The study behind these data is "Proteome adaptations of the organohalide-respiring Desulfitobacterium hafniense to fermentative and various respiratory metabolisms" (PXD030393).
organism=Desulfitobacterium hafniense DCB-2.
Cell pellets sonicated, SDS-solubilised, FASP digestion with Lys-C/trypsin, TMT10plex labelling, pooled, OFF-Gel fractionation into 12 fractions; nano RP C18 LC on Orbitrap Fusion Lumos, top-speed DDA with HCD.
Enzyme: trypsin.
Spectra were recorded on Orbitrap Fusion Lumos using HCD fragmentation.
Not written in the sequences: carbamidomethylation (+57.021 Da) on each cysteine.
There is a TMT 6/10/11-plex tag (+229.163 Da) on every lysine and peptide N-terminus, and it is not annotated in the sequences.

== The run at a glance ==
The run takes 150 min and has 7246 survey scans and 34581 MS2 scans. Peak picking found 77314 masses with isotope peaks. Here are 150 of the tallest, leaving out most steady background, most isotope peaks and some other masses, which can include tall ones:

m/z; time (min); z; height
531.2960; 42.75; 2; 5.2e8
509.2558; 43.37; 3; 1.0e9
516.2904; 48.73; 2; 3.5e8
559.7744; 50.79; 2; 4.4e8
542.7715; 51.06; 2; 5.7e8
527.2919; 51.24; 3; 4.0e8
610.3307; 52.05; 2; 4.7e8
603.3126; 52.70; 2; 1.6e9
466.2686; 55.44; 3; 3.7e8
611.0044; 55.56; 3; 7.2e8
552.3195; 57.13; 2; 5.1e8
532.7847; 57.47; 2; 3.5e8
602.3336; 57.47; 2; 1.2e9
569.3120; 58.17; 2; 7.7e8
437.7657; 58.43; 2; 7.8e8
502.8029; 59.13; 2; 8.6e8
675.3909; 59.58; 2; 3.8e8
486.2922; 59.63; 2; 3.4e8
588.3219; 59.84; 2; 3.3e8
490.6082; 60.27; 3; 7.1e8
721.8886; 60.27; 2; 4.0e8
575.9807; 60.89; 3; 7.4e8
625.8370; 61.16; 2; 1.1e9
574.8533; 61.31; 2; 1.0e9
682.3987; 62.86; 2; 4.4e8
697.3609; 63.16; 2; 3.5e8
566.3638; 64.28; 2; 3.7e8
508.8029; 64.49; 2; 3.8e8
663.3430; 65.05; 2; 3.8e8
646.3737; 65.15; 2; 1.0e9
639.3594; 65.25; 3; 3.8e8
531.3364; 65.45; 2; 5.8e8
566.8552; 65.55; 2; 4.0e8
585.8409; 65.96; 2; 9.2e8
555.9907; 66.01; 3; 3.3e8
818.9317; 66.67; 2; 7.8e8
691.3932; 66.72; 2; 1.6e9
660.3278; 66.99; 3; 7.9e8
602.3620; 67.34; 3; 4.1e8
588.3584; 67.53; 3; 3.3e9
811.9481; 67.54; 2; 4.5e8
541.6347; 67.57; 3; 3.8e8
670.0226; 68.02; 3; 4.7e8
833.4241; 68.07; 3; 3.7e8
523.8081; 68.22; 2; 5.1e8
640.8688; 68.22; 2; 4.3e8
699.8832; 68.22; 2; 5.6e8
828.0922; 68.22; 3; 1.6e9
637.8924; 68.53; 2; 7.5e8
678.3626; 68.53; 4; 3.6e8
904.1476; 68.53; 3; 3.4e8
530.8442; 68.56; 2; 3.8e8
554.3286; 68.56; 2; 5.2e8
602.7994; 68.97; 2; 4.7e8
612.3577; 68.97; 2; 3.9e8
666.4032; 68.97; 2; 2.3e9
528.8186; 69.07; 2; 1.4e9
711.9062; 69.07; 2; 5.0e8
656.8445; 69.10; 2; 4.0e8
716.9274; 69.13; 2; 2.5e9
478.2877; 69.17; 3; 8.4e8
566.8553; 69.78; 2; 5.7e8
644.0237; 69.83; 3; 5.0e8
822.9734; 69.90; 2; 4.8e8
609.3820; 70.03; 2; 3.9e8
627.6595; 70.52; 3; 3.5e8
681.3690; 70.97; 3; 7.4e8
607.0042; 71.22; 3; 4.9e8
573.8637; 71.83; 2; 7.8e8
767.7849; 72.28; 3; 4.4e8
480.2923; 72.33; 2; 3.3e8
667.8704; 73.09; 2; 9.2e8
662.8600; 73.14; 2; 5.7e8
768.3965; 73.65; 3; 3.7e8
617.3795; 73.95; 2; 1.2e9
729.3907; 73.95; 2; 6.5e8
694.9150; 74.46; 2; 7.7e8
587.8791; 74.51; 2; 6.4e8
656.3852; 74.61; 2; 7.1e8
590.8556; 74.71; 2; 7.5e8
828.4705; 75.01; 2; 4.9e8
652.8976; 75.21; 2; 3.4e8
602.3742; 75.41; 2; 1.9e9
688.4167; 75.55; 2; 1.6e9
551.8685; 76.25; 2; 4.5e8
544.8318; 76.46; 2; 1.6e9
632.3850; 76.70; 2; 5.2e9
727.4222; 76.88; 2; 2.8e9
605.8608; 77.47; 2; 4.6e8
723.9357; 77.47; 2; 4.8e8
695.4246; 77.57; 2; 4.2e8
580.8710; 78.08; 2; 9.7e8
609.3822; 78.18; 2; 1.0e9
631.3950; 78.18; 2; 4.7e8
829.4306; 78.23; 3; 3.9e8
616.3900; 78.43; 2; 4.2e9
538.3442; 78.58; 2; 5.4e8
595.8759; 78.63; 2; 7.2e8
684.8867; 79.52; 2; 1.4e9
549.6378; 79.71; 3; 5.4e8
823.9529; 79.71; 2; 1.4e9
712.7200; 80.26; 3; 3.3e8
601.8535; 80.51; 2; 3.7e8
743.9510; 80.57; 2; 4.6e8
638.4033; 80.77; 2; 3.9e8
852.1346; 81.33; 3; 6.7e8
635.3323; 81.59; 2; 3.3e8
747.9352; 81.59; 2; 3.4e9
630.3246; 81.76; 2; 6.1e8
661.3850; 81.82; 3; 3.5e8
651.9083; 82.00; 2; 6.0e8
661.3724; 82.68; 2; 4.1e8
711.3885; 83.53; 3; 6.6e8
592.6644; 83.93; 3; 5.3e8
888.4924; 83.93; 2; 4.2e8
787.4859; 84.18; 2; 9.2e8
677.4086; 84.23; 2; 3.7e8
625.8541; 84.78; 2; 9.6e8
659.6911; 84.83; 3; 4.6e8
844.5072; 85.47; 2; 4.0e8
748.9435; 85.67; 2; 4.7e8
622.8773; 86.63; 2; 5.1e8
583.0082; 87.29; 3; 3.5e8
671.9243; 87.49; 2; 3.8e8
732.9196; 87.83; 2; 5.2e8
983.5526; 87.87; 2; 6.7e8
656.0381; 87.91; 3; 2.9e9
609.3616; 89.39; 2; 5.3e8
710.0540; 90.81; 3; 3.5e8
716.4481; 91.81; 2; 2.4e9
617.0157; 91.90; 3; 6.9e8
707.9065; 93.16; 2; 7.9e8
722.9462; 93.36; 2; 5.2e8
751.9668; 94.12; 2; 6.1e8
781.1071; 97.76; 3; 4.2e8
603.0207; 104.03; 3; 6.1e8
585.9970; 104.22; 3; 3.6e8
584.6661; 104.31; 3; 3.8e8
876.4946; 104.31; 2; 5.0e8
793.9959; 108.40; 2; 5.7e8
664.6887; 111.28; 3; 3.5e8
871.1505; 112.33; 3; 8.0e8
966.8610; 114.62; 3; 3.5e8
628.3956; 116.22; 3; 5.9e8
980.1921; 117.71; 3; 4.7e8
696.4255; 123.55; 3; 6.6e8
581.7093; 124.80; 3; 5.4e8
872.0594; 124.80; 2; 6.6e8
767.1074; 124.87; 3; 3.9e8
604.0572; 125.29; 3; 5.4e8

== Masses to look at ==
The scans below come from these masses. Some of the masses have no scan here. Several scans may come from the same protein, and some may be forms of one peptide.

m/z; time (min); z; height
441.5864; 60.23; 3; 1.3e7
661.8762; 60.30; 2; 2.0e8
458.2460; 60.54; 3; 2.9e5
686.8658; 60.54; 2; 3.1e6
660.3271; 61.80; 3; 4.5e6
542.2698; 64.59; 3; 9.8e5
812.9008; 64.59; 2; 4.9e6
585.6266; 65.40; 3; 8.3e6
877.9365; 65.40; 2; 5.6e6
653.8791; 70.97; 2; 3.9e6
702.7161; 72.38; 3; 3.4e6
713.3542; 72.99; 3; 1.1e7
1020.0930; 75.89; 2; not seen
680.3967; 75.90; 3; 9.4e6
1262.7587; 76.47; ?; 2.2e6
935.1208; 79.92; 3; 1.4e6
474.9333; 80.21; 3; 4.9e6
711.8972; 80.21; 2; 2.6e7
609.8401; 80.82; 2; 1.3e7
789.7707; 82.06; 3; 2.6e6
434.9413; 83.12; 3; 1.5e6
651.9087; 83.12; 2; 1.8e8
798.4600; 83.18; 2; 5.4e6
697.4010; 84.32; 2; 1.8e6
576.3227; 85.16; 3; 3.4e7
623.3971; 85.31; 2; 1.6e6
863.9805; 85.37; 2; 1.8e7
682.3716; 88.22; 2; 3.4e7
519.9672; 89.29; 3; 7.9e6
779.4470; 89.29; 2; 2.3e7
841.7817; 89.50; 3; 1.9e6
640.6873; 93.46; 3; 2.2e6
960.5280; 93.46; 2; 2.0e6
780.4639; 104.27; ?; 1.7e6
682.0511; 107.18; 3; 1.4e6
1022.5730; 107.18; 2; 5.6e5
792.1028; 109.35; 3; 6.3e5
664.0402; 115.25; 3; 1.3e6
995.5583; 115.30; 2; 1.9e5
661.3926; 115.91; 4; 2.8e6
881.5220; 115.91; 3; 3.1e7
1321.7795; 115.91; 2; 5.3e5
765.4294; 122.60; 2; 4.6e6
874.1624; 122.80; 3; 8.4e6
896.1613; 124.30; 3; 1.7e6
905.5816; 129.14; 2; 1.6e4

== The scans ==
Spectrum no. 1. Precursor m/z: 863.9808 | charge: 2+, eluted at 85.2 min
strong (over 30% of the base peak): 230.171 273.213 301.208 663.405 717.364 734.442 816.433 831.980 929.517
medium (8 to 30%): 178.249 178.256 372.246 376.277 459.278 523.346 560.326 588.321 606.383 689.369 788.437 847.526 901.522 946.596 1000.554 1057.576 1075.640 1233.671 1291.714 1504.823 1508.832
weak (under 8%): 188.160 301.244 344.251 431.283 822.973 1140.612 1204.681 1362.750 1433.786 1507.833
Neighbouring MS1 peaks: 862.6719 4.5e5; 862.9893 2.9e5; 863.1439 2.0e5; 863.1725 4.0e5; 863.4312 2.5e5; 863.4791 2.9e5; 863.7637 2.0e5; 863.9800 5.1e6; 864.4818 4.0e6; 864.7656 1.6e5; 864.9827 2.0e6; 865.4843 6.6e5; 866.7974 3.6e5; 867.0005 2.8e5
Assignments:
376.28	y1
523.35	y2
301.21	b1
372.25	b2
459.28	b3
588.32	b4
717.36	b5
816.43	b6
929.52	b7
1000.55	b8
1057.58	b9
606.38	y3-CH4SO
663.41	y4-CH4SO
734.44	y5-CH4SO
847.53	y6-CH4SO
946.60	y7-CH4SO
1075.64	y8-CH4SO
1204.68	y9-CH4SO
1291.71	y10-CH4SO
1362.75	y11-CH4SO
1140.61	b10-CH4SO
273.21	a1
344.25	a2
431.28	a3
560.33	a4
689.37	a5
788.44	a6
901.52	a7
831.98	precursor-CH4SO++
230.17	tag ion
Candidate sequences:
#1 AASEEVIAGM(+15.99)FK	confident

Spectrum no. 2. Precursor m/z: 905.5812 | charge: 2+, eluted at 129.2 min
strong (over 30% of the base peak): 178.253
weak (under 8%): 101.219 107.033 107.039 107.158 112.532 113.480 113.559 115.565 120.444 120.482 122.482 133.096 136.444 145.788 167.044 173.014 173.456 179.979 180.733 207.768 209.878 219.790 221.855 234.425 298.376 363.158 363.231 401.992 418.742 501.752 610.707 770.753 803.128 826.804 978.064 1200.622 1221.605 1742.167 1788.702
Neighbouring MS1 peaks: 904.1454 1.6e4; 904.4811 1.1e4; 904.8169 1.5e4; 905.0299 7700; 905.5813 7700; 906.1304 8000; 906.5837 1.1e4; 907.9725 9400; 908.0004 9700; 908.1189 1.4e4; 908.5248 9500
Assignments: no assignments
Candidate sequences: no reliable match

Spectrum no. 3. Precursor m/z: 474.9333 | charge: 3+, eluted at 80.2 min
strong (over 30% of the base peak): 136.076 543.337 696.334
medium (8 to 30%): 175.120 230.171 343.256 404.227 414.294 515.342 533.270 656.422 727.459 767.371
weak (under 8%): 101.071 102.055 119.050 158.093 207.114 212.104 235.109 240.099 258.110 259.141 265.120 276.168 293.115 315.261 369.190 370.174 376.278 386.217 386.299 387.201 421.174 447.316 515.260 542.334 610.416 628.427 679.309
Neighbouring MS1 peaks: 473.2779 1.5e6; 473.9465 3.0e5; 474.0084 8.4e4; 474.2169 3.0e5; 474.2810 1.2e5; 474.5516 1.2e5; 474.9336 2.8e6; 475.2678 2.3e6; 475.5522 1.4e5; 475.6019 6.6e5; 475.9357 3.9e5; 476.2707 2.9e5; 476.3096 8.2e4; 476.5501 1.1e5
Assignments:
175.12	y1
276.17	y2
404.23	y3
533.27	y4
696.33	y5
767.37	y6
343.26	b1
414.29	b2
543.34	b3
656.42	b4
727.46	b5
158.09	y1-NH3
259.14	y2-NH3
386.22	y3-H2O
387.20	y3-NH3
515.26	y4-H2O
679.31	y5-NH3
315.26	a1
386.30	a2
515.34	a3
628.43	a4
207.11	int. AY-CO
235.11	int. AY
240.10	int. EQ-H2O
258.11	int. EQ
265.12	int. YE-CO
293.12	int. YE
421.17	int. YEQ
101.07	immonium Q
102.06	immonium E
136.08	immonium Y
230.17	tag ion
Candidate sequences:
#1 LAEIAYEQTR	confident

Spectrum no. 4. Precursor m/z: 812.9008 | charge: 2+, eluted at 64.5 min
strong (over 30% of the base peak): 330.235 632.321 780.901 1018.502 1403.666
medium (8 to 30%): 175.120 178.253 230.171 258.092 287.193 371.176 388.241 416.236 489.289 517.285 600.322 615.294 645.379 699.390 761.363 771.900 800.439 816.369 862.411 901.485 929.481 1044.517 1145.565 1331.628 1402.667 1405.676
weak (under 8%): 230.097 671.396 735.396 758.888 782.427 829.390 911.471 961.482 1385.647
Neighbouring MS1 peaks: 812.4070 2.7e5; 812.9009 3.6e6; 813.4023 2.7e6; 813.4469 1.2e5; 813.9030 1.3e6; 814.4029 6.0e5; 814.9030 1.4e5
Assignments:
175.12	y1
632.32	y5
761.36	y6
862.41	y7
961.48	y8
287.19	b1
416.24	b2
517.29	b3
615.29	y5-NH3
1044.52	y9-CH4SO
1145.57	y10-CH4SO
600.32	b4-CH4SO
699.39	b5-CH4SO
800.44	b6-CH4SO
929.48	b7-CH4SO
388.24	a2
489.29	a3
780.90	precursor-CH4SO++
371.18	int. PCL
230.17	tag ion
Candidate sequences:
#1 GETM(+15.99)VTEPCLSR	confident

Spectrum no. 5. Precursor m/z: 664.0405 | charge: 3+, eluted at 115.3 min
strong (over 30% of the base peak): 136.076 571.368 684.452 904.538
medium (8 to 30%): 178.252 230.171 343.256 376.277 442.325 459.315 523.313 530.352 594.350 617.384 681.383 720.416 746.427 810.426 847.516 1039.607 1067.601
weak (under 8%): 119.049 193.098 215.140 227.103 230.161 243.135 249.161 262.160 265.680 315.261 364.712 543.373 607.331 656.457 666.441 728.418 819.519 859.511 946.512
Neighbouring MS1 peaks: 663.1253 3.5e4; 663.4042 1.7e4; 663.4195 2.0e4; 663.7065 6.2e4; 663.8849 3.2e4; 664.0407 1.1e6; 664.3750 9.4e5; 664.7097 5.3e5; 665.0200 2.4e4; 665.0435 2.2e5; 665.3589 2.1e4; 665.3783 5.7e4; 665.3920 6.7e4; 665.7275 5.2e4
Assignments:
376.28	y1
523.31	y2
262.16	y2++
594.35	y3
681.38	y4
810.43	y5
343.26	b1
442.33	b2
571.37	b3
684.45	b4
847.52	b5
904.54	b6
1067.60	b7
459.32	y2-CH4SO
230.16	y2-CH4SO++
530.35	y3-CH4SO
617.38	y4-CH4SO
746.43	y5-CH4SO
859.51	y6-CH4SO
666.44	b4-H2O
315.26	a1
543.37	a3
656.46	a4
819.52	a5
1039.61	a7
215.14	int. EL-CO
243.14	int. EL
136.08	immonium Y
230.17	tag ion
Candidate sequences:
#1 IVELYGYLESAM(+15.99)K	confident

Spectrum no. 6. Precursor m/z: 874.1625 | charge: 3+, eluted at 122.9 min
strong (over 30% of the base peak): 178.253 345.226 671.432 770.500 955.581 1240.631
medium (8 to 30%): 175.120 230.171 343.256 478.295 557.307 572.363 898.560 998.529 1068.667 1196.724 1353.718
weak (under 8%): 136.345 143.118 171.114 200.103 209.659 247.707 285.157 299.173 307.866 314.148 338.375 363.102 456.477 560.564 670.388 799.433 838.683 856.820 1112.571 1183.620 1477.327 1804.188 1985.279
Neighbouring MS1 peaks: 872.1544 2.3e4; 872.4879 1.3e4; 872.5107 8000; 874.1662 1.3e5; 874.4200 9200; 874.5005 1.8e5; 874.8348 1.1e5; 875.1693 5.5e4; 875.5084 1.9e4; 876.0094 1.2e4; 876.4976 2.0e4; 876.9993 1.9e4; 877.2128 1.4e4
Assignments:
175.12	y1
345.23	y3
557.31	y5
670.39	y6
799.43	y7
998.53	y9
1112.57	y10
1183.62	y11
1240.63	y12
1353.72	y13
343.26	b1
572.36	b3
671.43	b4
770.50	b5
898.56	b6
955.58	b7
1068.67	b8
1196.72	b9
143.12	int. GL-CO
171.11	int. GL
200.10	int. QA
285.16	int. VQG
299.17	int. QGL
314.15	int. NAQ
230.17	tag ion
Candidate sequences:
#1 IQTVVQGLQALGANAQELPDGLR	confident

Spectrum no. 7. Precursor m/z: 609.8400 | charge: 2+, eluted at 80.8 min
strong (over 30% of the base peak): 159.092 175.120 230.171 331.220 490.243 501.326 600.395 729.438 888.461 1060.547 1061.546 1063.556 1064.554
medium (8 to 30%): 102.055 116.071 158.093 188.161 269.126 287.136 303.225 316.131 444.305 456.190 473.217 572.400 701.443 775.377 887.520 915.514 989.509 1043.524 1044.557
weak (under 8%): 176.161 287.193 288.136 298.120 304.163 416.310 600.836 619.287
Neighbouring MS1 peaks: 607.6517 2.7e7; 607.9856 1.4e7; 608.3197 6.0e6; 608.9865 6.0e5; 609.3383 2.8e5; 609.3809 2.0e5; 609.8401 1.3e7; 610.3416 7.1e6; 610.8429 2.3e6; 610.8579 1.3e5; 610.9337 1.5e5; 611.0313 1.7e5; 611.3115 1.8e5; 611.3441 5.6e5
Assignments:
175.12	y1
304.16	y2
490.24	y3
619.29	y4
775.38	y6
888.46	y7
331.22	b1
444.31	b2
501.33	b3
600.40	b4
729.44	b5
915.51	b6
1044.56	b7
158.09	y1-NH3
287.14	y2-NH3
473.22	y3-NH3
303.23	a1
416.31	a2
572.40	a4
701.44	a5
887.52	a6
600.84	precursor-H2O++
288.14	int. EW-CO
298.12	int. EW-H2O
316.13	int. EW
102.06	immonium E
159.09	immonium W
230.17	tag ion
Candidate sequences:
#1 TLGVEWER	confident

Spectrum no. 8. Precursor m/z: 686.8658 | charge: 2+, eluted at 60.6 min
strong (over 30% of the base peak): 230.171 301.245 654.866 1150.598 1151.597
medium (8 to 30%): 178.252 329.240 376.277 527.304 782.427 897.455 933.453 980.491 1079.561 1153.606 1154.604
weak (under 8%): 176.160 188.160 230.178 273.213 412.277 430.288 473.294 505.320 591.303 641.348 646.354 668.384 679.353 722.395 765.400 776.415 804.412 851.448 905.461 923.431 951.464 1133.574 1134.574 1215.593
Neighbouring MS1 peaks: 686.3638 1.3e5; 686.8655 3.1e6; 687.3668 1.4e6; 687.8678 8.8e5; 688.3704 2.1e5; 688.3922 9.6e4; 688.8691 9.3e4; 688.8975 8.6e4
Assignments:
376.28	y1
505.32	y2
668.38	y3
782.43	y4
897.46	y5
329.24	b1
591.30	b3
765.40	y4-NH3
980.49	y6-CH4SO
412.28	b2-CH4SO
527.30	b3-CH4SO
641.35	b4-CH4SO
804.41	b5-CH4SO
933.45	b6-CH4SO
301.25	a1
654.87	precursor-CH4SO++
230.17	tag ion
Candidate sequences:
#1 VM(+15.99)DNYEK	confident

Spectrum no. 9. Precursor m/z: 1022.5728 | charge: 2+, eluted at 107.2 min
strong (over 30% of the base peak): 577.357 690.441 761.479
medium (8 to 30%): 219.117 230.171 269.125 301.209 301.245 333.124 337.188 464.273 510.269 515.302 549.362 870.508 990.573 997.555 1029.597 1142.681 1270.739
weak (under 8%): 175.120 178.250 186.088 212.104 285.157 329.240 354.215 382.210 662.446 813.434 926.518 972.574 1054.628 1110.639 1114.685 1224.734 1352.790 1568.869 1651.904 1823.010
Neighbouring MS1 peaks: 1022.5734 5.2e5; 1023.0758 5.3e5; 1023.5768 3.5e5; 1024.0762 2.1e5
Assignments:
175.12	y1
870.51	y8
1054.63	y10
1224.73	y12
1352.79	y13
1568.87	y15
329.24	b1
1651.90	y16-CH4SO
813.43	b6-CH4SO
926.52	b7-CH4SO
997.56	b8-CH4SO
1110.64	b9-CH4SO
301.25	a1
990.57	precursor-CH4SO++
230.17	tag ion
Candidate sequences:
#1 VM(+15.99)SEQGLALPSLGVLER	probable

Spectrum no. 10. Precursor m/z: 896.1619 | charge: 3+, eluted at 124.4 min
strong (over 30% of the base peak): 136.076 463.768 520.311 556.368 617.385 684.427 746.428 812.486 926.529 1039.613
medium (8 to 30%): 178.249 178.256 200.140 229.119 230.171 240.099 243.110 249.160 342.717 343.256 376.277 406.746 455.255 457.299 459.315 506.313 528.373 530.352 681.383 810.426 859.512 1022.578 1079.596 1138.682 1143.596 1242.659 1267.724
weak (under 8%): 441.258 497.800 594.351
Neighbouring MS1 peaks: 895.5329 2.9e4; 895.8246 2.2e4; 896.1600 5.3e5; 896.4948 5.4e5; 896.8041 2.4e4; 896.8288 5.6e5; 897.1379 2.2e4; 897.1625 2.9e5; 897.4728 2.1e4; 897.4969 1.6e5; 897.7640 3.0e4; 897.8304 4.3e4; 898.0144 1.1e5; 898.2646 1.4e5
Compared with scan 5, the neutral mass is about 696.36 Da heavier. The peaks in common include scan 5's b1, y1, y3, y4 and y5. Shifted by that mass: that scan's b2 to 1138.68 (b8 here), b3 to 1267.72 (b9 here).
Assignments:
376.28	y1
594.35	y3
681.38	y4
810.43	y5
1143.60	y8
343.26	b1
457.30	b2
556.37	b3
684.43	b4
812.49	b5
926.53	b6
1039.61	b7
1138.68	b8
1267.72	b9
459.32	y2-CH4SO
530.35	y3-CH4SO
617.39	y4-CH4SO
746.43	y5-CH4SO
859.51	y6-CH4SO
1079.60	y8-CH4SO
1242.66	y9-CH4SO
1022.58	b7-NH3
528.37	a3
229.12	int. VE
243.11	int. QN
136.08	immonium Y
230.17	tag ion
Candidate sequences:
#1 INVQQNIVELYGYLESAM(+15.99)K	confident

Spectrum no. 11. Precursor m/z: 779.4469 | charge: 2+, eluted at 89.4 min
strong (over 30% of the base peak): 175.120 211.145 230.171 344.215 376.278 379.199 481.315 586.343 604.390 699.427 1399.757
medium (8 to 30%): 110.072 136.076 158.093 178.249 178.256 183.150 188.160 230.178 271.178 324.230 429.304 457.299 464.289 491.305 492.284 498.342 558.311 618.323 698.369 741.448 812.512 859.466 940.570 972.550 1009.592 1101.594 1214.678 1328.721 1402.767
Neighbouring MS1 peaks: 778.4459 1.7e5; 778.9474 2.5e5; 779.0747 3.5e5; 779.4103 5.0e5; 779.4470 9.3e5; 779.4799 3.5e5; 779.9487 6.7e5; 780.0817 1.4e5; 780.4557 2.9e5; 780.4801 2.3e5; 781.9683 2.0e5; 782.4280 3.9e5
Assignments:
175.12	y1
618.32	y5
859.47	y7
972.55	y8
1101.59	y9
1214.68	y10
344.22	b1
457.30	b2
586.34	b3
699.43	b4
812.51	b5
940.57	b6
158.09	y1-NH3
1009.59	b7-H2O
429.30	a2
230.17	tag ion
Candidate sequences:
#1 NLEILQSVQER	confident

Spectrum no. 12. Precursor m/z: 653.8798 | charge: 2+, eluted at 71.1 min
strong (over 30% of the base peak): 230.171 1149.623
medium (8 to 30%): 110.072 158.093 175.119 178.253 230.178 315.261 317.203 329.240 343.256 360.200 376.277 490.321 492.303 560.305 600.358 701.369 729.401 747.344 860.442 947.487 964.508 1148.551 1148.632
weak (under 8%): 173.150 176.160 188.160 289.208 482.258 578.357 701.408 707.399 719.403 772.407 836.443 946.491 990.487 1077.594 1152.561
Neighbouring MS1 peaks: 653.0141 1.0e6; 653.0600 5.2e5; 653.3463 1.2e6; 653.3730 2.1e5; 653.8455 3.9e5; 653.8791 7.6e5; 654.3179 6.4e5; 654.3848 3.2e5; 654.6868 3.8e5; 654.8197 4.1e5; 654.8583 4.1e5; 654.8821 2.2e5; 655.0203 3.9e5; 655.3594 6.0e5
Assignments:
376.28	y1
578.36	y3
707.40	y4
836.44	y5
964.51	y6
343.26	b1
600.36	b3
729.40	b4
860.44	b5
946.49	y6-H2O
315.26	a1
701.41	a4
230.17	tag ion
Candidate sequences:
#1 LQEEMAK	confident

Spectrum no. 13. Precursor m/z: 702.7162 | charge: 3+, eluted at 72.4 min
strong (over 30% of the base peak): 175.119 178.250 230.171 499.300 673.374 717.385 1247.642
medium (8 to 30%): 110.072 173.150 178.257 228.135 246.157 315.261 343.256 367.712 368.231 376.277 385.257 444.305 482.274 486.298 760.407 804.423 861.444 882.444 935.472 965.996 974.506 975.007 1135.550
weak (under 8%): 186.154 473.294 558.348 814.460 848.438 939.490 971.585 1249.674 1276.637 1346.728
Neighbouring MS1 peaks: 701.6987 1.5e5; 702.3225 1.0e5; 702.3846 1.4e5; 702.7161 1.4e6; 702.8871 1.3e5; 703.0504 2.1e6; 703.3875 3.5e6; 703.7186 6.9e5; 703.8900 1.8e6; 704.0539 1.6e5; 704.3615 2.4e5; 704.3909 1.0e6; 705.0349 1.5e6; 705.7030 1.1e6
Assignments:
175.12	y1
385.26	y3
499.30	y4
971.59	y6
486.30	y6++
1249.67	y8
1346.73	y9
717.39	y10++
882.44	y13++
343.26	b1
444.31	b2
558.35	b3
673.37	b4
760.41	b5
1135.55	b8
804.42	b10++
861.44	b11++
368.23	y3-NH3
482.27	y4-NH3
315.26	a1
473.29	int. DK
848.44	int. PYDKD
230.17	tag ion
Candidate sequences:
#1 ITNDSPYDKDNPIR	confident

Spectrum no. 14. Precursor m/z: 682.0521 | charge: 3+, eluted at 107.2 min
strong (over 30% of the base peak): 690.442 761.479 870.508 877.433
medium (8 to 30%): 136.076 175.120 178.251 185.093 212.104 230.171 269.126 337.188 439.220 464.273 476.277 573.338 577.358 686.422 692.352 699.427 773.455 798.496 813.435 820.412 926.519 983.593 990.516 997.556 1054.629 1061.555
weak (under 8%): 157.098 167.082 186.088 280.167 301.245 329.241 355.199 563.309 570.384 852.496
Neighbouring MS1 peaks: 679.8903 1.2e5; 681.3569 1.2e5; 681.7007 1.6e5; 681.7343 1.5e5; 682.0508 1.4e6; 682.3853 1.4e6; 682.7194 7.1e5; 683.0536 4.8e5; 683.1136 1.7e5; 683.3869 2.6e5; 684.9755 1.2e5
Same neutral mass as scan 9, in a different charge state and at about the same time. The peaks in common include scan 9's b1, y1, y8 and y10.
Assignments:
175.12	y1
573.34	y5
686.42	y6
773.46	y7
870.51	y8
983.59	y9
1054.63	y10
329.24	b1
476.28	b2
563.31	b3
692.35	b4
820.41	b5
877.43	b6
990.52	b7
1061.56	b8
852.50	y8-H2O
813.44	b6-CH4SO
926.52	b7-CH4SO
997.56	b8-CH4SO
301.25	a1
157.10	int. GV
167.08	int. PS-H2O
185.09	int. PS
186.09	int. QG
355.20	int. PSLG
230.17	tag ion
Candidate sequences:
#1 VM(+15.99)SEQGLALPSLGVLER	confident

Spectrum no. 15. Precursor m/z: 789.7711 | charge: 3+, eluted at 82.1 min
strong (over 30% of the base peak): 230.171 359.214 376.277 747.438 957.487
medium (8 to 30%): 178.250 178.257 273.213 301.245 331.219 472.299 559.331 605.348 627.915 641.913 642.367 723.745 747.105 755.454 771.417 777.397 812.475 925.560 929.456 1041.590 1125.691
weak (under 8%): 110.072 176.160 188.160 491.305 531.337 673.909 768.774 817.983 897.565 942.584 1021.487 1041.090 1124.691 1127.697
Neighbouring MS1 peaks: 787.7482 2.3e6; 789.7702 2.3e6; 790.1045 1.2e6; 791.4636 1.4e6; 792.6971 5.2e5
Assignments:
376.28	y1
491.31	y2
605.35	y3
777.40	y5
1021.49	y7
359.21	b1
472.30	b2
559.33	b3
673.91	b8++
957.49	y7-CH4SO
642.37	b4-CH4SO
755.45	b5-CH4SO
812.48	b6-CH4SO
925.56	b7-CH4SO
331.22	a1
531.34	a3
230.17	tag ion
Candidate sequences:
#1 ELSM(+15.99)LGLKPM(+15.99)GDNDK	confident

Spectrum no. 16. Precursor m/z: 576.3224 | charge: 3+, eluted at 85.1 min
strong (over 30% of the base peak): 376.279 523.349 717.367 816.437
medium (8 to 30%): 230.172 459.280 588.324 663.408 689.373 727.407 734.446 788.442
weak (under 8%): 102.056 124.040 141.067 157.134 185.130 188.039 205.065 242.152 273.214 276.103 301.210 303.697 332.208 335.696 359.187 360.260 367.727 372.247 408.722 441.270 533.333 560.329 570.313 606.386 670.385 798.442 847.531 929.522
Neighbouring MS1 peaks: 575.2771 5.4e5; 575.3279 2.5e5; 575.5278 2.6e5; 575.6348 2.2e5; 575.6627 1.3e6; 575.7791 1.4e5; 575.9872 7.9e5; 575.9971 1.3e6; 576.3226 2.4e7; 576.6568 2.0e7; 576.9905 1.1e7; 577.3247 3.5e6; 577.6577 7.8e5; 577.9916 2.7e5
The same neutral mass as scan 1, at another charge and at about the same time. Shared peaks include that scan's b2, b3, b4, b5, b6, b7, y1 and y2.
Assignments:
376.28	y1
523.35	y2
670.39	y3
335.70	y3++
727.41	y4
798.44	y5
301.21	b1
372.25	b2
459.28	b3
588.32	b4
717.37	b5
816.44	b6
929.52	b7
606.39	y3-CH4SO
303.70	y3-CH4SO++
663.41	y4-CH4SO
734.45	y5-CH4SO
847.53	y6-CH4SO
441.27	b3-H2O
273.21	a1
560.33	a4
689.37	a5
788.44	a6
157.13	int. IA-CO
185.13	int. IA
205.07	int. GM(+15.99)
242.15	int. IAG
276.10	int. AGM(+15.99)
102.06	immonium E
230.17	tag ion
Candidate sequences:
#1 AASEEVIAGM(+15.99)FK	confident

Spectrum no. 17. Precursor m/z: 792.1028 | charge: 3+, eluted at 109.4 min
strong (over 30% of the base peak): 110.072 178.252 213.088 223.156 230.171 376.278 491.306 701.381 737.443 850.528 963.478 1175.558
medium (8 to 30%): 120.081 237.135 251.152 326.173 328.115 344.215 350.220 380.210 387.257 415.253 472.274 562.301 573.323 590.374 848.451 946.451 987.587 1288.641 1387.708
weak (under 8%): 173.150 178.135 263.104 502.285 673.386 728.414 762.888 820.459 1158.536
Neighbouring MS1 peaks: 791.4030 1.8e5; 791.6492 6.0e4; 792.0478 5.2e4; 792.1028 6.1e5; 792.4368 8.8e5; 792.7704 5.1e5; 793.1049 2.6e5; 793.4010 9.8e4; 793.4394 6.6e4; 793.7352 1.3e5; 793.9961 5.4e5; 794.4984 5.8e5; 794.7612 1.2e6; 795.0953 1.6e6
Assignments:
376.28	y1
491.31	y2
590.37	y3
737.44	y4
850.53	y5
987.59	y6
344.22	b1
415.25	b2
472.27	b3
573.32	b4
701.38	b5
848.45	b6
963.48	b7
1175.56	b9
1288.64	b10
1387.71	b11
762.89	b12++
946.45	b7-NH3
1158.54	b9-NH3
387.26	a2
673.39	a5
820.46	a6
213.09	int. DP
223.16	int. HI-CO
237.14	int. VH
251.15	int. HI
263.10	int. FD
326.17	int. PDL
328.12	int. DPD
350.22	int. LVH
562.30	int. PDLVH
110.07	immonium H
120.08	immonium F
230.17	tag ion
Candidate sequences:
#1 NAGTQFDPDLVHIFVDK	confident

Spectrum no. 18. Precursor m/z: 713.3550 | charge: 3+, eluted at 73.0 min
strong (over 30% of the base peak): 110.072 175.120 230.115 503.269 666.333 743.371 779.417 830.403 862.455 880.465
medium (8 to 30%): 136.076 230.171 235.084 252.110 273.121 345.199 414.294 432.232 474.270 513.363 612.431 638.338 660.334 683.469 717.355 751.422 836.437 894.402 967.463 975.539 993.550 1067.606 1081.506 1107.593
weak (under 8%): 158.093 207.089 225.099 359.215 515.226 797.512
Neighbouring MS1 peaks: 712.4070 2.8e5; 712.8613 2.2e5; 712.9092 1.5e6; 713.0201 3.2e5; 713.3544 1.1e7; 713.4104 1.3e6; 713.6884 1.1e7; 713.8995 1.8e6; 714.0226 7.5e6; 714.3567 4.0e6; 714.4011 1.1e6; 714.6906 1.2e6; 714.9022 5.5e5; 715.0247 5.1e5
Assignments:
175.12	y1
474.27	y4
660.33	y6
894.40	y8
345.20	b1
432.23	b2
503.27	b3
666.33	b4
779.42	b5
880.47	b6
993.55	b7
1107.59	b8
158.09	y1-NH3
273.12	y2-NH3
743.37	y7-CH4SO
830.40	y8-CH4SO
967.46	y9-CH4SO
1081.51	y10-CH4SO
862.46	b6-H2O
975.54	b7-H2O
638.34	a4
751.42	a5
207.09	int. HS-H2O
225.10	int. HS
252.11	int. NH
110.07	immonium H
136.08	immonium Y
230.17	tag ion
Candidate sequences:
#1 DSAYLTLNHSM(+15.99)GEALDR	confident

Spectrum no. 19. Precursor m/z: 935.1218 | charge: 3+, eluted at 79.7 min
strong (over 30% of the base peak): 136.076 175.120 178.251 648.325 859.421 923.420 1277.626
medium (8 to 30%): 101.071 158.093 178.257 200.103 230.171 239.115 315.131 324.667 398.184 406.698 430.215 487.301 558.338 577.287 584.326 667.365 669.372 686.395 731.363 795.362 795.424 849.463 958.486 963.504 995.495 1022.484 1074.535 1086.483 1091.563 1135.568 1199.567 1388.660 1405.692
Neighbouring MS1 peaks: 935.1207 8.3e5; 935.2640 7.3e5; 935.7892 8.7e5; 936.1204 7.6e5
Assignments:
175.12	y1
487.30	y4
558.34	y5
686.40	y6
849.46	y7
963.50	y8
1091.56	y9
1277.63	y11
1405.69	y12
577.29	b3
648.33	b4
795.36	b5
923.42	b6
1086.48	b7
1199.57	b8
158.09	y1-NH3
669.37	y6-NH3
1074.54	y9-NH3
1388.66	y12-NH3
584.33	b4-CH4SO
731.36	b5-CH4SO
859.42	b6-CH4SO
1022.48	b7-CH4SO
1135.57	b8-CH4SO
200.10	int. AQ
315.13	int. QGE
101.07	immonium Q
136.08	immonium Y
230.17	tag ion
Candidate sequences:
#1 AM(+15.99)EAM(+15.99)QYLAQQGEQNYQAAQIR	confident

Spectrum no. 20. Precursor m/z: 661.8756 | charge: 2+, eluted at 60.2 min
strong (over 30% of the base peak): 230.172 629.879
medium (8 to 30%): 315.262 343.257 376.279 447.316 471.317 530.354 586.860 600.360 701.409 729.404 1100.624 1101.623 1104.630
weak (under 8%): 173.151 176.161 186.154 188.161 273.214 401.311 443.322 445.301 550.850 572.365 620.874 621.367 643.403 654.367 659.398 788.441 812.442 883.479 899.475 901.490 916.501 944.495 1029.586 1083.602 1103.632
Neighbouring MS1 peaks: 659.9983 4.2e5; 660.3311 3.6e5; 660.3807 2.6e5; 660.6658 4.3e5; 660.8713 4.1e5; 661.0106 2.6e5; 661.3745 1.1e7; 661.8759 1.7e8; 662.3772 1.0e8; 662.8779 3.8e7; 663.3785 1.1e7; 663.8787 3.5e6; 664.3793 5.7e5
Against scan 12, this peptide measures about 15.99 Da heavier. The peaks in common include that scan's b1, b3, b4 and y1.
Assignments:
376.28	y1
447.32	y2
343.26	b1
471.32	b2
600.36	b3
729.40	b4
530.35	y3-CH4SO
659.40	y4-CH4SO
788.44	y5-CH4SO
916.50	y6-CH4SO
812.44	b5-CH4SO
883.48	b6-CH4SO
315.26	a1
443.32	a2
572.37	a3
701.41	a4
629.88	precursor-CH4SO++
230.17	tag ion
Candidate sequences:
#1 LQEEM(+15.99)AK	confident

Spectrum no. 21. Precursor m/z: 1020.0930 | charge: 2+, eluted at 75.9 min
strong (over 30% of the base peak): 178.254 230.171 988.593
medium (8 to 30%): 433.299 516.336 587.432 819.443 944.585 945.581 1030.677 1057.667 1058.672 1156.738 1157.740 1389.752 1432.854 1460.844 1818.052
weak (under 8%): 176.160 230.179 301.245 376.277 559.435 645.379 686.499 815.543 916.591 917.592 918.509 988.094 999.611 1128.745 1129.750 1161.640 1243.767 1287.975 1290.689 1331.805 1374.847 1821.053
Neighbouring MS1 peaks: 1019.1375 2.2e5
Assignments:
376.28	y1
433.30	y2
587.43	b1
686.50	b2
815.54	b3
944.59	b4
1057.67	b5
1156.74	b6
1243.77	b7
516.34	y3-CH4SO
645.38	y4-CH4SO
819.44	y6-CH4SO
918.51	y7-CH4SO
559.44	a1
916.59	a4
1128.75	a6
988.09	precursor-CH4SO++
230.17	tag ion
1058.67	b5 isotope
1129.75	a6 isotope
1157.74	b6 isotope
Candidate sequences:
#1 KVEELVSSEM(+15.99)GK	confident

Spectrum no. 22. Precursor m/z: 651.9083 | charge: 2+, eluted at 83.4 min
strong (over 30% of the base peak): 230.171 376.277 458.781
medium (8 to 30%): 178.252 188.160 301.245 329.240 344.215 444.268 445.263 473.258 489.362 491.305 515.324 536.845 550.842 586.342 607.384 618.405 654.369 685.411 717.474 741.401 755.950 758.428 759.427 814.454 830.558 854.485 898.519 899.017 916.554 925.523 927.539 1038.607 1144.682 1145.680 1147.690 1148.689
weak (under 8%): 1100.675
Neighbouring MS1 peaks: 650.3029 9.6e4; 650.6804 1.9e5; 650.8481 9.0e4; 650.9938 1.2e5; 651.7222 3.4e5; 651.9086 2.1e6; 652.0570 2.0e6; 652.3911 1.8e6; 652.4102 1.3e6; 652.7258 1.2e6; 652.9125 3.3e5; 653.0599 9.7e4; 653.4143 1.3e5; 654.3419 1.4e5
Assignments:
376.28	y1
489.36	y2
618.41	y3
717.47	y4
830.56	y5
344.22	b1
473.26	b2
586.34	b3
685.41	b4
814.45	b5
927.54	b6
445.26	a2
230.17	tag ion
Candidate sequences:
#1 NELVELK	confident
Apparently also in the isolation window: VDKDLALSYDK (3+), giving b2 444.27, y2 491.31, y3 654.37, y4 741.40, y5 854.49, b4 916.55, y6 925.52, y7 1038.61, b6 1100.68

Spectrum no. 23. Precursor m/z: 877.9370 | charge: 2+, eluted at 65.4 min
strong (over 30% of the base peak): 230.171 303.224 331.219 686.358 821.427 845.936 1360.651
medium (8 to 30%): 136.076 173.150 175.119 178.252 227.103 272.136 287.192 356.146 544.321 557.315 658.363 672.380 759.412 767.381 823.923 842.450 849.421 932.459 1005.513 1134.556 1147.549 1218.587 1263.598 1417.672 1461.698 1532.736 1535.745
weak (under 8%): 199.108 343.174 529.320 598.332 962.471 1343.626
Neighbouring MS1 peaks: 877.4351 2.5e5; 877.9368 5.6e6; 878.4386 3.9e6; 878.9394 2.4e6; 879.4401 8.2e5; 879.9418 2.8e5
Assignments:
175.12	y1
544.32	y5
672.38	y6
759.41	y7
331.22	b1
557.32	b3
686.36	b4
849.42	b5
272.14	y2-NH3
343.17	y3-NH3
842.45	y8-CH4SO
1005.51	y9-CH4SO
1134.56	y10-CH4SO
1263.60	y11-CH4SO
1360.65	y12-CH4SO
932.46	b6-CH4SO
1147.55	b8-CH4SO
1218.59	b9-CH4SO
303.22	a1
529.32	a3
658.36	a4
821.43	a5
845.94	precursor-CH4SO++
356.15	int. PEE
136.08	immonium Y
230.17	tag ion
Candidate sequences:
#1 TPEEYM(+15.99)SQALANR	confident

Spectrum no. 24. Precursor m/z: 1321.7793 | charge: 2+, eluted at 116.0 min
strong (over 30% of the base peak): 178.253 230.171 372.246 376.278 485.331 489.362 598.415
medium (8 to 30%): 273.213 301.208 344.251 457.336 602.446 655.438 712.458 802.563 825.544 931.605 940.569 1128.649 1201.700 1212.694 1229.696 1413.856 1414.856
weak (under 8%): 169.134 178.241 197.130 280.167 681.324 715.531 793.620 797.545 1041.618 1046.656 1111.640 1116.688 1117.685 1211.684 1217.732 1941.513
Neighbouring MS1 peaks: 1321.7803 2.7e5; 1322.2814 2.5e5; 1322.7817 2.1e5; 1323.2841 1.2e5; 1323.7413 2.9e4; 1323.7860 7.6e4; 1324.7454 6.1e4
Assignments:
376.28	y1
489.36	y2
602.45	y3
715.53	y4
802.56	y5
931.61	y6
1116.69	y8
1217.73	y9
1413.86	y11
301.21	b1
372.25	b2
485.33	b3
598.42	b4
655.44	b5
712.46	b6
825.54	b7
940.57	b8
1041.62	b9
1128.65	b10
1229.70	b11
1211.68	b11-H2O
273.21	a1
344.25	a2
457.34	a3
797.55	a7
1201.70	a11
169.13	int. PV-CO
197.13	int. PV
230.17	tag ion
1117.69	y8 isotope
1212.69	b11-H2O isotope
1414.86	y11 isotope
Candidate sequences:
#1 AAILGGLDTSTPVTANESLILK	confident

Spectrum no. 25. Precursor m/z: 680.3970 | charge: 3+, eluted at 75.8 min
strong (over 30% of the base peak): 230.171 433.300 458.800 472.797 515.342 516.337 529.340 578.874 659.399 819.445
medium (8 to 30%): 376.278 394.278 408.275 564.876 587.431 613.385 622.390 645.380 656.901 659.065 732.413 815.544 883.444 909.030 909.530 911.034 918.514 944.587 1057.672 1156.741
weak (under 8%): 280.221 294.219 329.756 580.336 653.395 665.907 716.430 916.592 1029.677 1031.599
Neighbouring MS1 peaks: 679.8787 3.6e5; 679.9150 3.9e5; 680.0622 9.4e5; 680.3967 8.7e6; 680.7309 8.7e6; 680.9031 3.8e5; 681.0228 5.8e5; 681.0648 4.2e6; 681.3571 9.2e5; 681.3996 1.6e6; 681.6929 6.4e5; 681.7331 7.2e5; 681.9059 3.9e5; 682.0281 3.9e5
Same neutral mass as scan 21, in a different charge state and at about the same time. The peaks in common include that scan's b1, b3, b4, b5, b6, y1 and y2.
Assignments:
376.28	y1
433.30	y2
580.34	y3
883.44	y6
587.43	b1
294.22	b1++
815.54	b3
408.28	b3++
944.59	b4
472.80	b4++
1057.67	b5
529.34	b5++
1156.74	b6
578.87	b6++
622.39	b7++
665.91	b8++
516.34	y3-CH4SO
645.38	y4-CH4SO
732.41	y5-CH4SO
819.45	y6-CH4SO
918.51	y7-CH4SO
1031.60	y8-CH4SO
613.39	b7-H2O++
656.90	b8-H2O++
916.59	a4
1029.68	a5
659.07	precursor-CH4SO+++
230.17	tag ion
659.40	precursor-CH4SO+++ isotope
Candidate sequences:
#1 KVEELVSSEM(+15.99)GK	confident

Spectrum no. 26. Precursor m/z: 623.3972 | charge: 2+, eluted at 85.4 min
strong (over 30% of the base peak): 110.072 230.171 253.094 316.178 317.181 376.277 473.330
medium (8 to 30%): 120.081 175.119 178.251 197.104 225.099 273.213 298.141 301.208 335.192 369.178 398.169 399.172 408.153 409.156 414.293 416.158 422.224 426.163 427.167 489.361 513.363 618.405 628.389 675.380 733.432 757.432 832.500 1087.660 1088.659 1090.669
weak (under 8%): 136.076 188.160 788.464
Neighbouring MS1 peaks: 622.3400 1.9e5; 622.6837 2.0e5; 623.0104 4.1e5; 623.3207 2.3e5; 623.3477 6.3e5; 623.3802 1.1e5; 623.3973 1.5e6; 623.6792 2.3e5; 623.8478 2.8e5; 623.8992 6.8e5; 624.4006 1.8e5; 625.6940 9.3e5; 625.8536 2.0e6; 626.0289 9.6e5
Assignments:
376.28	y1
489.36	y2
618.41	y3
733.43	y4
513.36	b3
628.39	b4
757.43	b5
230.17	tag ion
Candidate sequences:
#1 GLLDELK	probable

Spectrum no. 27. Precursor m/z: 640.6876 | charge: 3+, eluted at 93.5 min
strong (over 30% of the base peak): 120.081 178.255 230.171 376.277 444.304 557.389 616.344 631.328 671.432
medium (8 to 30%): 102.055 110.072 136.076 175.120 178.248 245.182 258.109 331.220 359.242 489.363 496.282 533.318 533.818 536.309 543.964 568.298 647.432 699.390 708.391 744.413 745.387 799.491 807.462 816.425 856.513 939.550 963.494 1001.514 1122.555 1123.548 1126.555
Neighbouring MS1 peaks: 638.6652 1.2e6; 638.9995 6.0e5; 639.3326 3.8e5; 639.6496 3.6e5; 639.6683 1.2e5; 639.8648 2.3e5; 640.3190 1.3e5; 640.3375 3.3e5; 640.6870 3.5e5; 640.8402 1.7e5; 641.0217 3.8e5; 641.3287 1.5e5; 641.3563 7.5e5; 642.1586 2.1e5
Assignments:
175.12	y1
359.24	y3
616.34	y6
745.39	y7
816.43	y8
963.49	y9
331.22	b1
444.30	b2
557.39	b3
671.43	b4
799.49	b5
856.51	b6
939.55	b7-H2O
258.11	int. AEG
102.06	immonium E
120.08	immonium F
230.17	tag ion
Candidate sequences:
#1 TLLNQGTFAEGAELAR	confident

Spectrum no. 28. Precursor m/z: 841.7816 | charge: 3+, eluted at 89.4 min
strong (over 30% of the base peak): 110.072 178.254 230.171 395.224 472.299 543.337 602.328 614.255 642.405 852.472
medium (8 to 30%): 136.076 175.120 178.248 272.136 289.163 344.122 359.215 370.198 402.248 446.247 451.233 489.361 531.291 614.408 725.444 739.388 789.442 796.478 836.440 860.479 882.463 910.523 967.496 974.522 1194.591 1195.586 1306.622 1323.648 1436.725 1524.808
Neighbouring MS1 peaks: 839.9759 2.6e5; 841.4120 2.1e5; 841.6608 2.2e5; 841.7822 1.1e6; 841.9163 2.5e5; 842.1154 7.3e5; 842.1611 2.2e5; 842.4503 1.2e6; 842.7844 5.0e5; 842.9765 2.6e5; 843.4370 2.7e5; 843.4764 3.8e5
Assignments:
175.12	y1
289.16	y2
402.25	y3
531.29	y4
602.33	y5
739.39	y6
370.20	y6++
852.47	y7
967.50	y8
1195.59	y10
1323.65	y11
1436.73	y12
359.22	b1
472.30	b2
543.34	b3
642.41	b4
789.44	b5
860.48	b6
974.52	b7
272.14	y2-NH3
1306.62	y11-NH3
725.44	b5-CH4SO
796.48	b6-CH4SO
910.52	b7-CH4SO
614.41	a4
344.12	int. NND
451.23	int. IHAE
110.07	immonium H
230.17	tag ion
Candidate sequences:
#1 EIAVM(+15.99)ANLLQNNDIHAEINR	confident

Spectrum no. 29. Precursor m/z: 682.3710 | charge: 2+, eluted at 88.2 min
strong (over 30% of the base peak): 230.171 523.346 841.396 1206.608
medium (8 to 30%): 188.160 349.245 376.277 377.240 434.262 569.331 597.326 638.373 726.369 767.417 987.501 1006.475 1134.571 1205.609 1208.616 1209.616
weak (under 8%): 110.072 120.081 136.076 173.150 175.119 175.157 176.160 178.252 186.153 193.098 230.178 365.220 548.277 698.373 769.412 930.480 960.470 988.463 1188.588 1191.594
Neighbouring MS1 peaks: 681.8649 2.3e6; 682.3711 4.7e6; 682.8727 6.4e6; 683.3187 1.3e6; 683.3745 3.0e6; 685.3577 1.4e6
Assignments:
376.28	y1
523.35	y2
638.37	y3
767.42	y4
930.48	y5
987.50	y6
377.24	b1
434.26	b2
597.33	b3
726.37	b4
841.40	b5
988.46	b6
349.25	a1
569.33	a3
698.37	a4
960.47	a6
120.08	immonium F
136.08	immonium Y
230.17	tag ion
Candidate sequences:
#1 FGYEDFK	confident

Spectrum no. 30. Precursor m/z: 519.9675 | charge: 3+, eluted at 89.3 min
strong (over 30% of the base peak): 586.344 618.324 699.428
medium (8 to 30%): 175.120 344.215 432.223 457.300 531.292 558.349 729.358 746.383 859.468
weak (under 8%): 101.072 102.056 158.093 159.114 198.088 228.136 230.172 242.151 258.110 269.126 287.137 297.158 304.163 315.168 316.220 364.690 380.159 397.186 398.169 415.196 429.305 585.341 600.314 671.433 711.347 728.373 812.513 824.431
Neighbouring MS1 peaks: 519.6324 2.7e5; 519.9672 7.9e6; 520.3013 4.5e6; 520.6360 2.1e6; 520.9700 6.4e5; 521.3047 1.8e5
The same neutral mass as scan 11, at another charge and at about the same time. The peaks in common include that scan's b1, b2, b3, b4, b5, y1, y5 and y7.
Assignments:
175.12	y1
304.16	y2
432.22	y3
531.29	y4
618.32	y5
746.38	y6
859.47	y7
344.22	b1
457.30	b2
586.34	b3
699.43	b4
812.51	b5
158.09	y1-NH3
287.14	y2-NH3
415.20	y3-NH3
600.31	y5-H2O
728.37	y6-H2O
729.36	y6-NH3
364.69	y6-H2O++
316.22	a1
429.31	a2
558.35	a3
671.43	a4
228.14	int. VQ
242.15	int. LQ
258.11	int. QE
297.16	int. QSV-H2O
315.17	int. QSV
101.07	immonium Q
102.06	immonium E
230.17	tag ion
Candidate sequences:
#1 NLEILQSVQER	confident

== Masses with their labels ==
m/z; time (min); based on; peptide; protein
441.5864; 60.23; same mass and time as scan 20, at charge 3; LQEEM(+15.99)AK; Nucleoid-associated protein Dhaf_0051 (B8FY15)
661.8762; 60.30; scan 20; LQEEM(+15.99)AK; Nucleoid-associated protein Dhaf_0051 (B8FY15)
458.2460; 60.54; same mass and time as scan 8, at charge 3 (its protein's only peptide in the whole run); VM(+15.99)DNYEK; Lytic transglycosylase catalytic (B8FU87) (rests on one peptide)
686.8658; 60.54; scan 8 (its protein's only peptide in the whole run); VM(+15.99)DNYEK; Lytic transglycosylase catalytic (B8FU87) (rests on one peptide)
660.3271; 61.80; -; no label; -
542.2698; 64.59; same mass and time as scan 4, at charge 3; GETM(+15.99)VTEPCLSR; aroA
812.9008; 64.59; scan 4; GETM(+15.99)VTEPCLSR; aroA
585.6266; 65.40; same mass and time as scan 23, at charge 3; TPEEYM(+15.99)SQALANR; Outer membrane efflux protein (B8FWI3)
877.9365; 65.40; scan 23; TPEEYM(+15.99)SQALANR; Outer membrane efflux protein (B8FWI3)
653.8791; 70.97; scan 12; LQEEMAK; Nucleoid-associated protein Dhaf_0051 (B8FY15)
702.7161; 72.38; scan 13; ITNDSPYDKDNPIR; DUF1905 domain-containing protein (B8FTB9)
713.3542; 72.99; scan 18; DSAYLTLNHSM(+15.99)GEALDR; Outer membrane efflux protein (B8FWI3)
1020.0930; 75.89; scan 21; KVEELVSSEM(+15.99)GK; Nucleoid-associated protein Dhaf_0051 (B8FY15)
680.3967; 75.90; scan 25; KVEELVSSEM(+15.99)GK; Nucleoid-associated protein Dhaf_0051 (B8FY15)
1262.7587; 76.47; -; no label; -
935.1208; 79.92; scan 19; AM(+15.99)EAM(+15.99)QYLAQQGEQNYQAAQIR; Outer membrane efflux protein (B8FWI3)
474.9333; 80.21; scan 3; LAEIAYEQTR; Outer membrane efflux protein (B8FWI3)
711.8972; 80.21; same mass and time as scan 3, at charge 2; LAEIAYEQTR; Outer membrane efflux protein (B8FWI3)
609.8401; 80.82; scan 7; TLGVEWER; aroA
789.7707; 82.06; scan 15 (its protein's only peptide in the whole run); ELSM(+15.99)LGLKPM(+15.99)GDNDK; Peptidase M28 (B8FTW6) (rests on one peptide)
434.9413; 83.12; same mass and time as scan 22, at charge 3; NELVELK; Nucleoid-associated protein Dhaf_0051 (B8FY15)
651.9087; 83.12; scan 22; NELVELK; Nucleoid-associated protein Dhaf_0051 (B8FY15)
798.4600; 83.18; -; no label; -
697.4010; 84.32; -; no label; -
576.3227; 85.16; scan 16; AASEEVIAGM(+15.99)FK; Spore germination protein-like protein (B8FTY3)
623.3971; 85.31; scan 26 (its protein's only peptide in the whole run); GLLDELK; Transcriptional regulator, MarR family (B8FRY3) (rests on one peptide)
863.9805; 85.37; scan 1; AASEEVIAGM(+15.99)FK; Spore germination protein-like protein (B8FTY3)
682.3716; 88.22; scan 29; FGYEDFK; Carboxynorspermidine decarboxylase (B8FP81)
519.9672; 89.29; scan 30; NLEILQSVQER; Carboxynorspermidine decarboxylase (B8FP81)
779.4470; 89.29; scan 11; NLEILQSVQER; Carboxynorspermidine decarboxylase (B8FP81)
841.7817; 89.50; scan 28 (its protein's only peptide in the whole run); EIAVM(+15.99)ANLLQNNDIHAEINR; Hydrogenase accessory protein HypB (B8G0K0) (rests on one peptide)
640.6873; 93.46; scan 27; TLLNQGTFAEGAELAR; Ferredoxin (B8FUQ7)
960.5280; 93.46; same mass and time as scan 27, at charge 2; TLLNQGTFAEGAELAR; Ferredoxin (B8FUQ7)
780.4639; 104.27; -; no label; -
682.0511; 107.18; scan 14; VM(+15.99)SEQGLALPSLGVLER; Ferredoxin (B8FUQ7)
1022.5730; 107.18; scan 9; VM(+15.99)SEQGLALPSLGVLER; Ferredoxin (B8FUQ7)
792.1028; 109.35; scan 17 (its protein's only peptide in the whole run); NAGTQFDPDLVHIFVDK; Metal dependent phosphohydrolase (B8FTM2) (rests on one peptide)
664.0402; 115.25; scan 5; IVELYGYLESAM(+15.99)K; Outer membrane efflux protein (B8FWI3)
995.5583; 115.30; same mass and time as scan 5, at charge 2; IVELYGYLESAM(+15.99)K; Outer membrane efflux protein (B8FWI3)
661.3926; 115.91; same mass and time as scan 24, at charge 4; AAILGGLDTSTPVTANESLILK; Spore germination protein-like protein (B8FTY3)
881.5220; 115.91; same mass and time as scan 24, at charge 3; AAILGGLDTSTPVTANESLILK; Spore germination protein-like protein (B8FTY3)
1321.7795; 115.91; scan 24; AAILGGLDTSTPVTANESLILK; Spore germination protein-like protein (B8FTY3)
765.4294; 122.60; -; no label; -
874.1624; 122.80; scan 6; IQTVVQGLQALGANAQELPDGLR; aroA
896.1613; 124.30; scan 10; INVQQNIVELYGYLESAM(+15.99)K; Outer membrane efflux protein (B8FWI3)
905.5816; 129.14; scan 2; no label; -

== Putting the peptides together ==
- Scans 1, 16 and 24: 2 peptides of Spore germination protein-like protein (Dhaf_4218, B8FTY3). These scans cover residues 85-96 and 174-195 of its 195 residues.
- Scans 3, 5, 10, 18, 19 and 23: 6 peptides of Outer membrane efflux protein (Dhaf_4480, B8FWI3). These scans cover residues 164-173, 184-200, 218-230 and 281-321 of its 372 residues.
- Scans 4, 6 and 7: 3 peptides of 3-phosphoshikimate 1-carboxyvinyltransferase (aroA, B8G2R0). These scans cover residues 65-72, 189-200 and 353-375 of its 435 residues.
- Scans 9, 14 and 27: 2 peptides of Ferredoxin (Dhaf_4322, B8FUQ7). These scans cover residues 141-157 and 569-584 of its 611 residues.
- Scans 11, 29 and 30: 2 peptides of Carboxynorspermidine decarboxylase (Dhaf_1556, B8FP81). These scans cover residues 21-31 and 366-372 of its 376 residues.
- Scans 12, 20, 21, 22 and 25: 3 peptides of Nucleoid-associated protein Dhaf_0051 (Dhaf_0051, B8FY15). These scans cover residues 21-27, 54-60 and 88-99 of its 110 residues.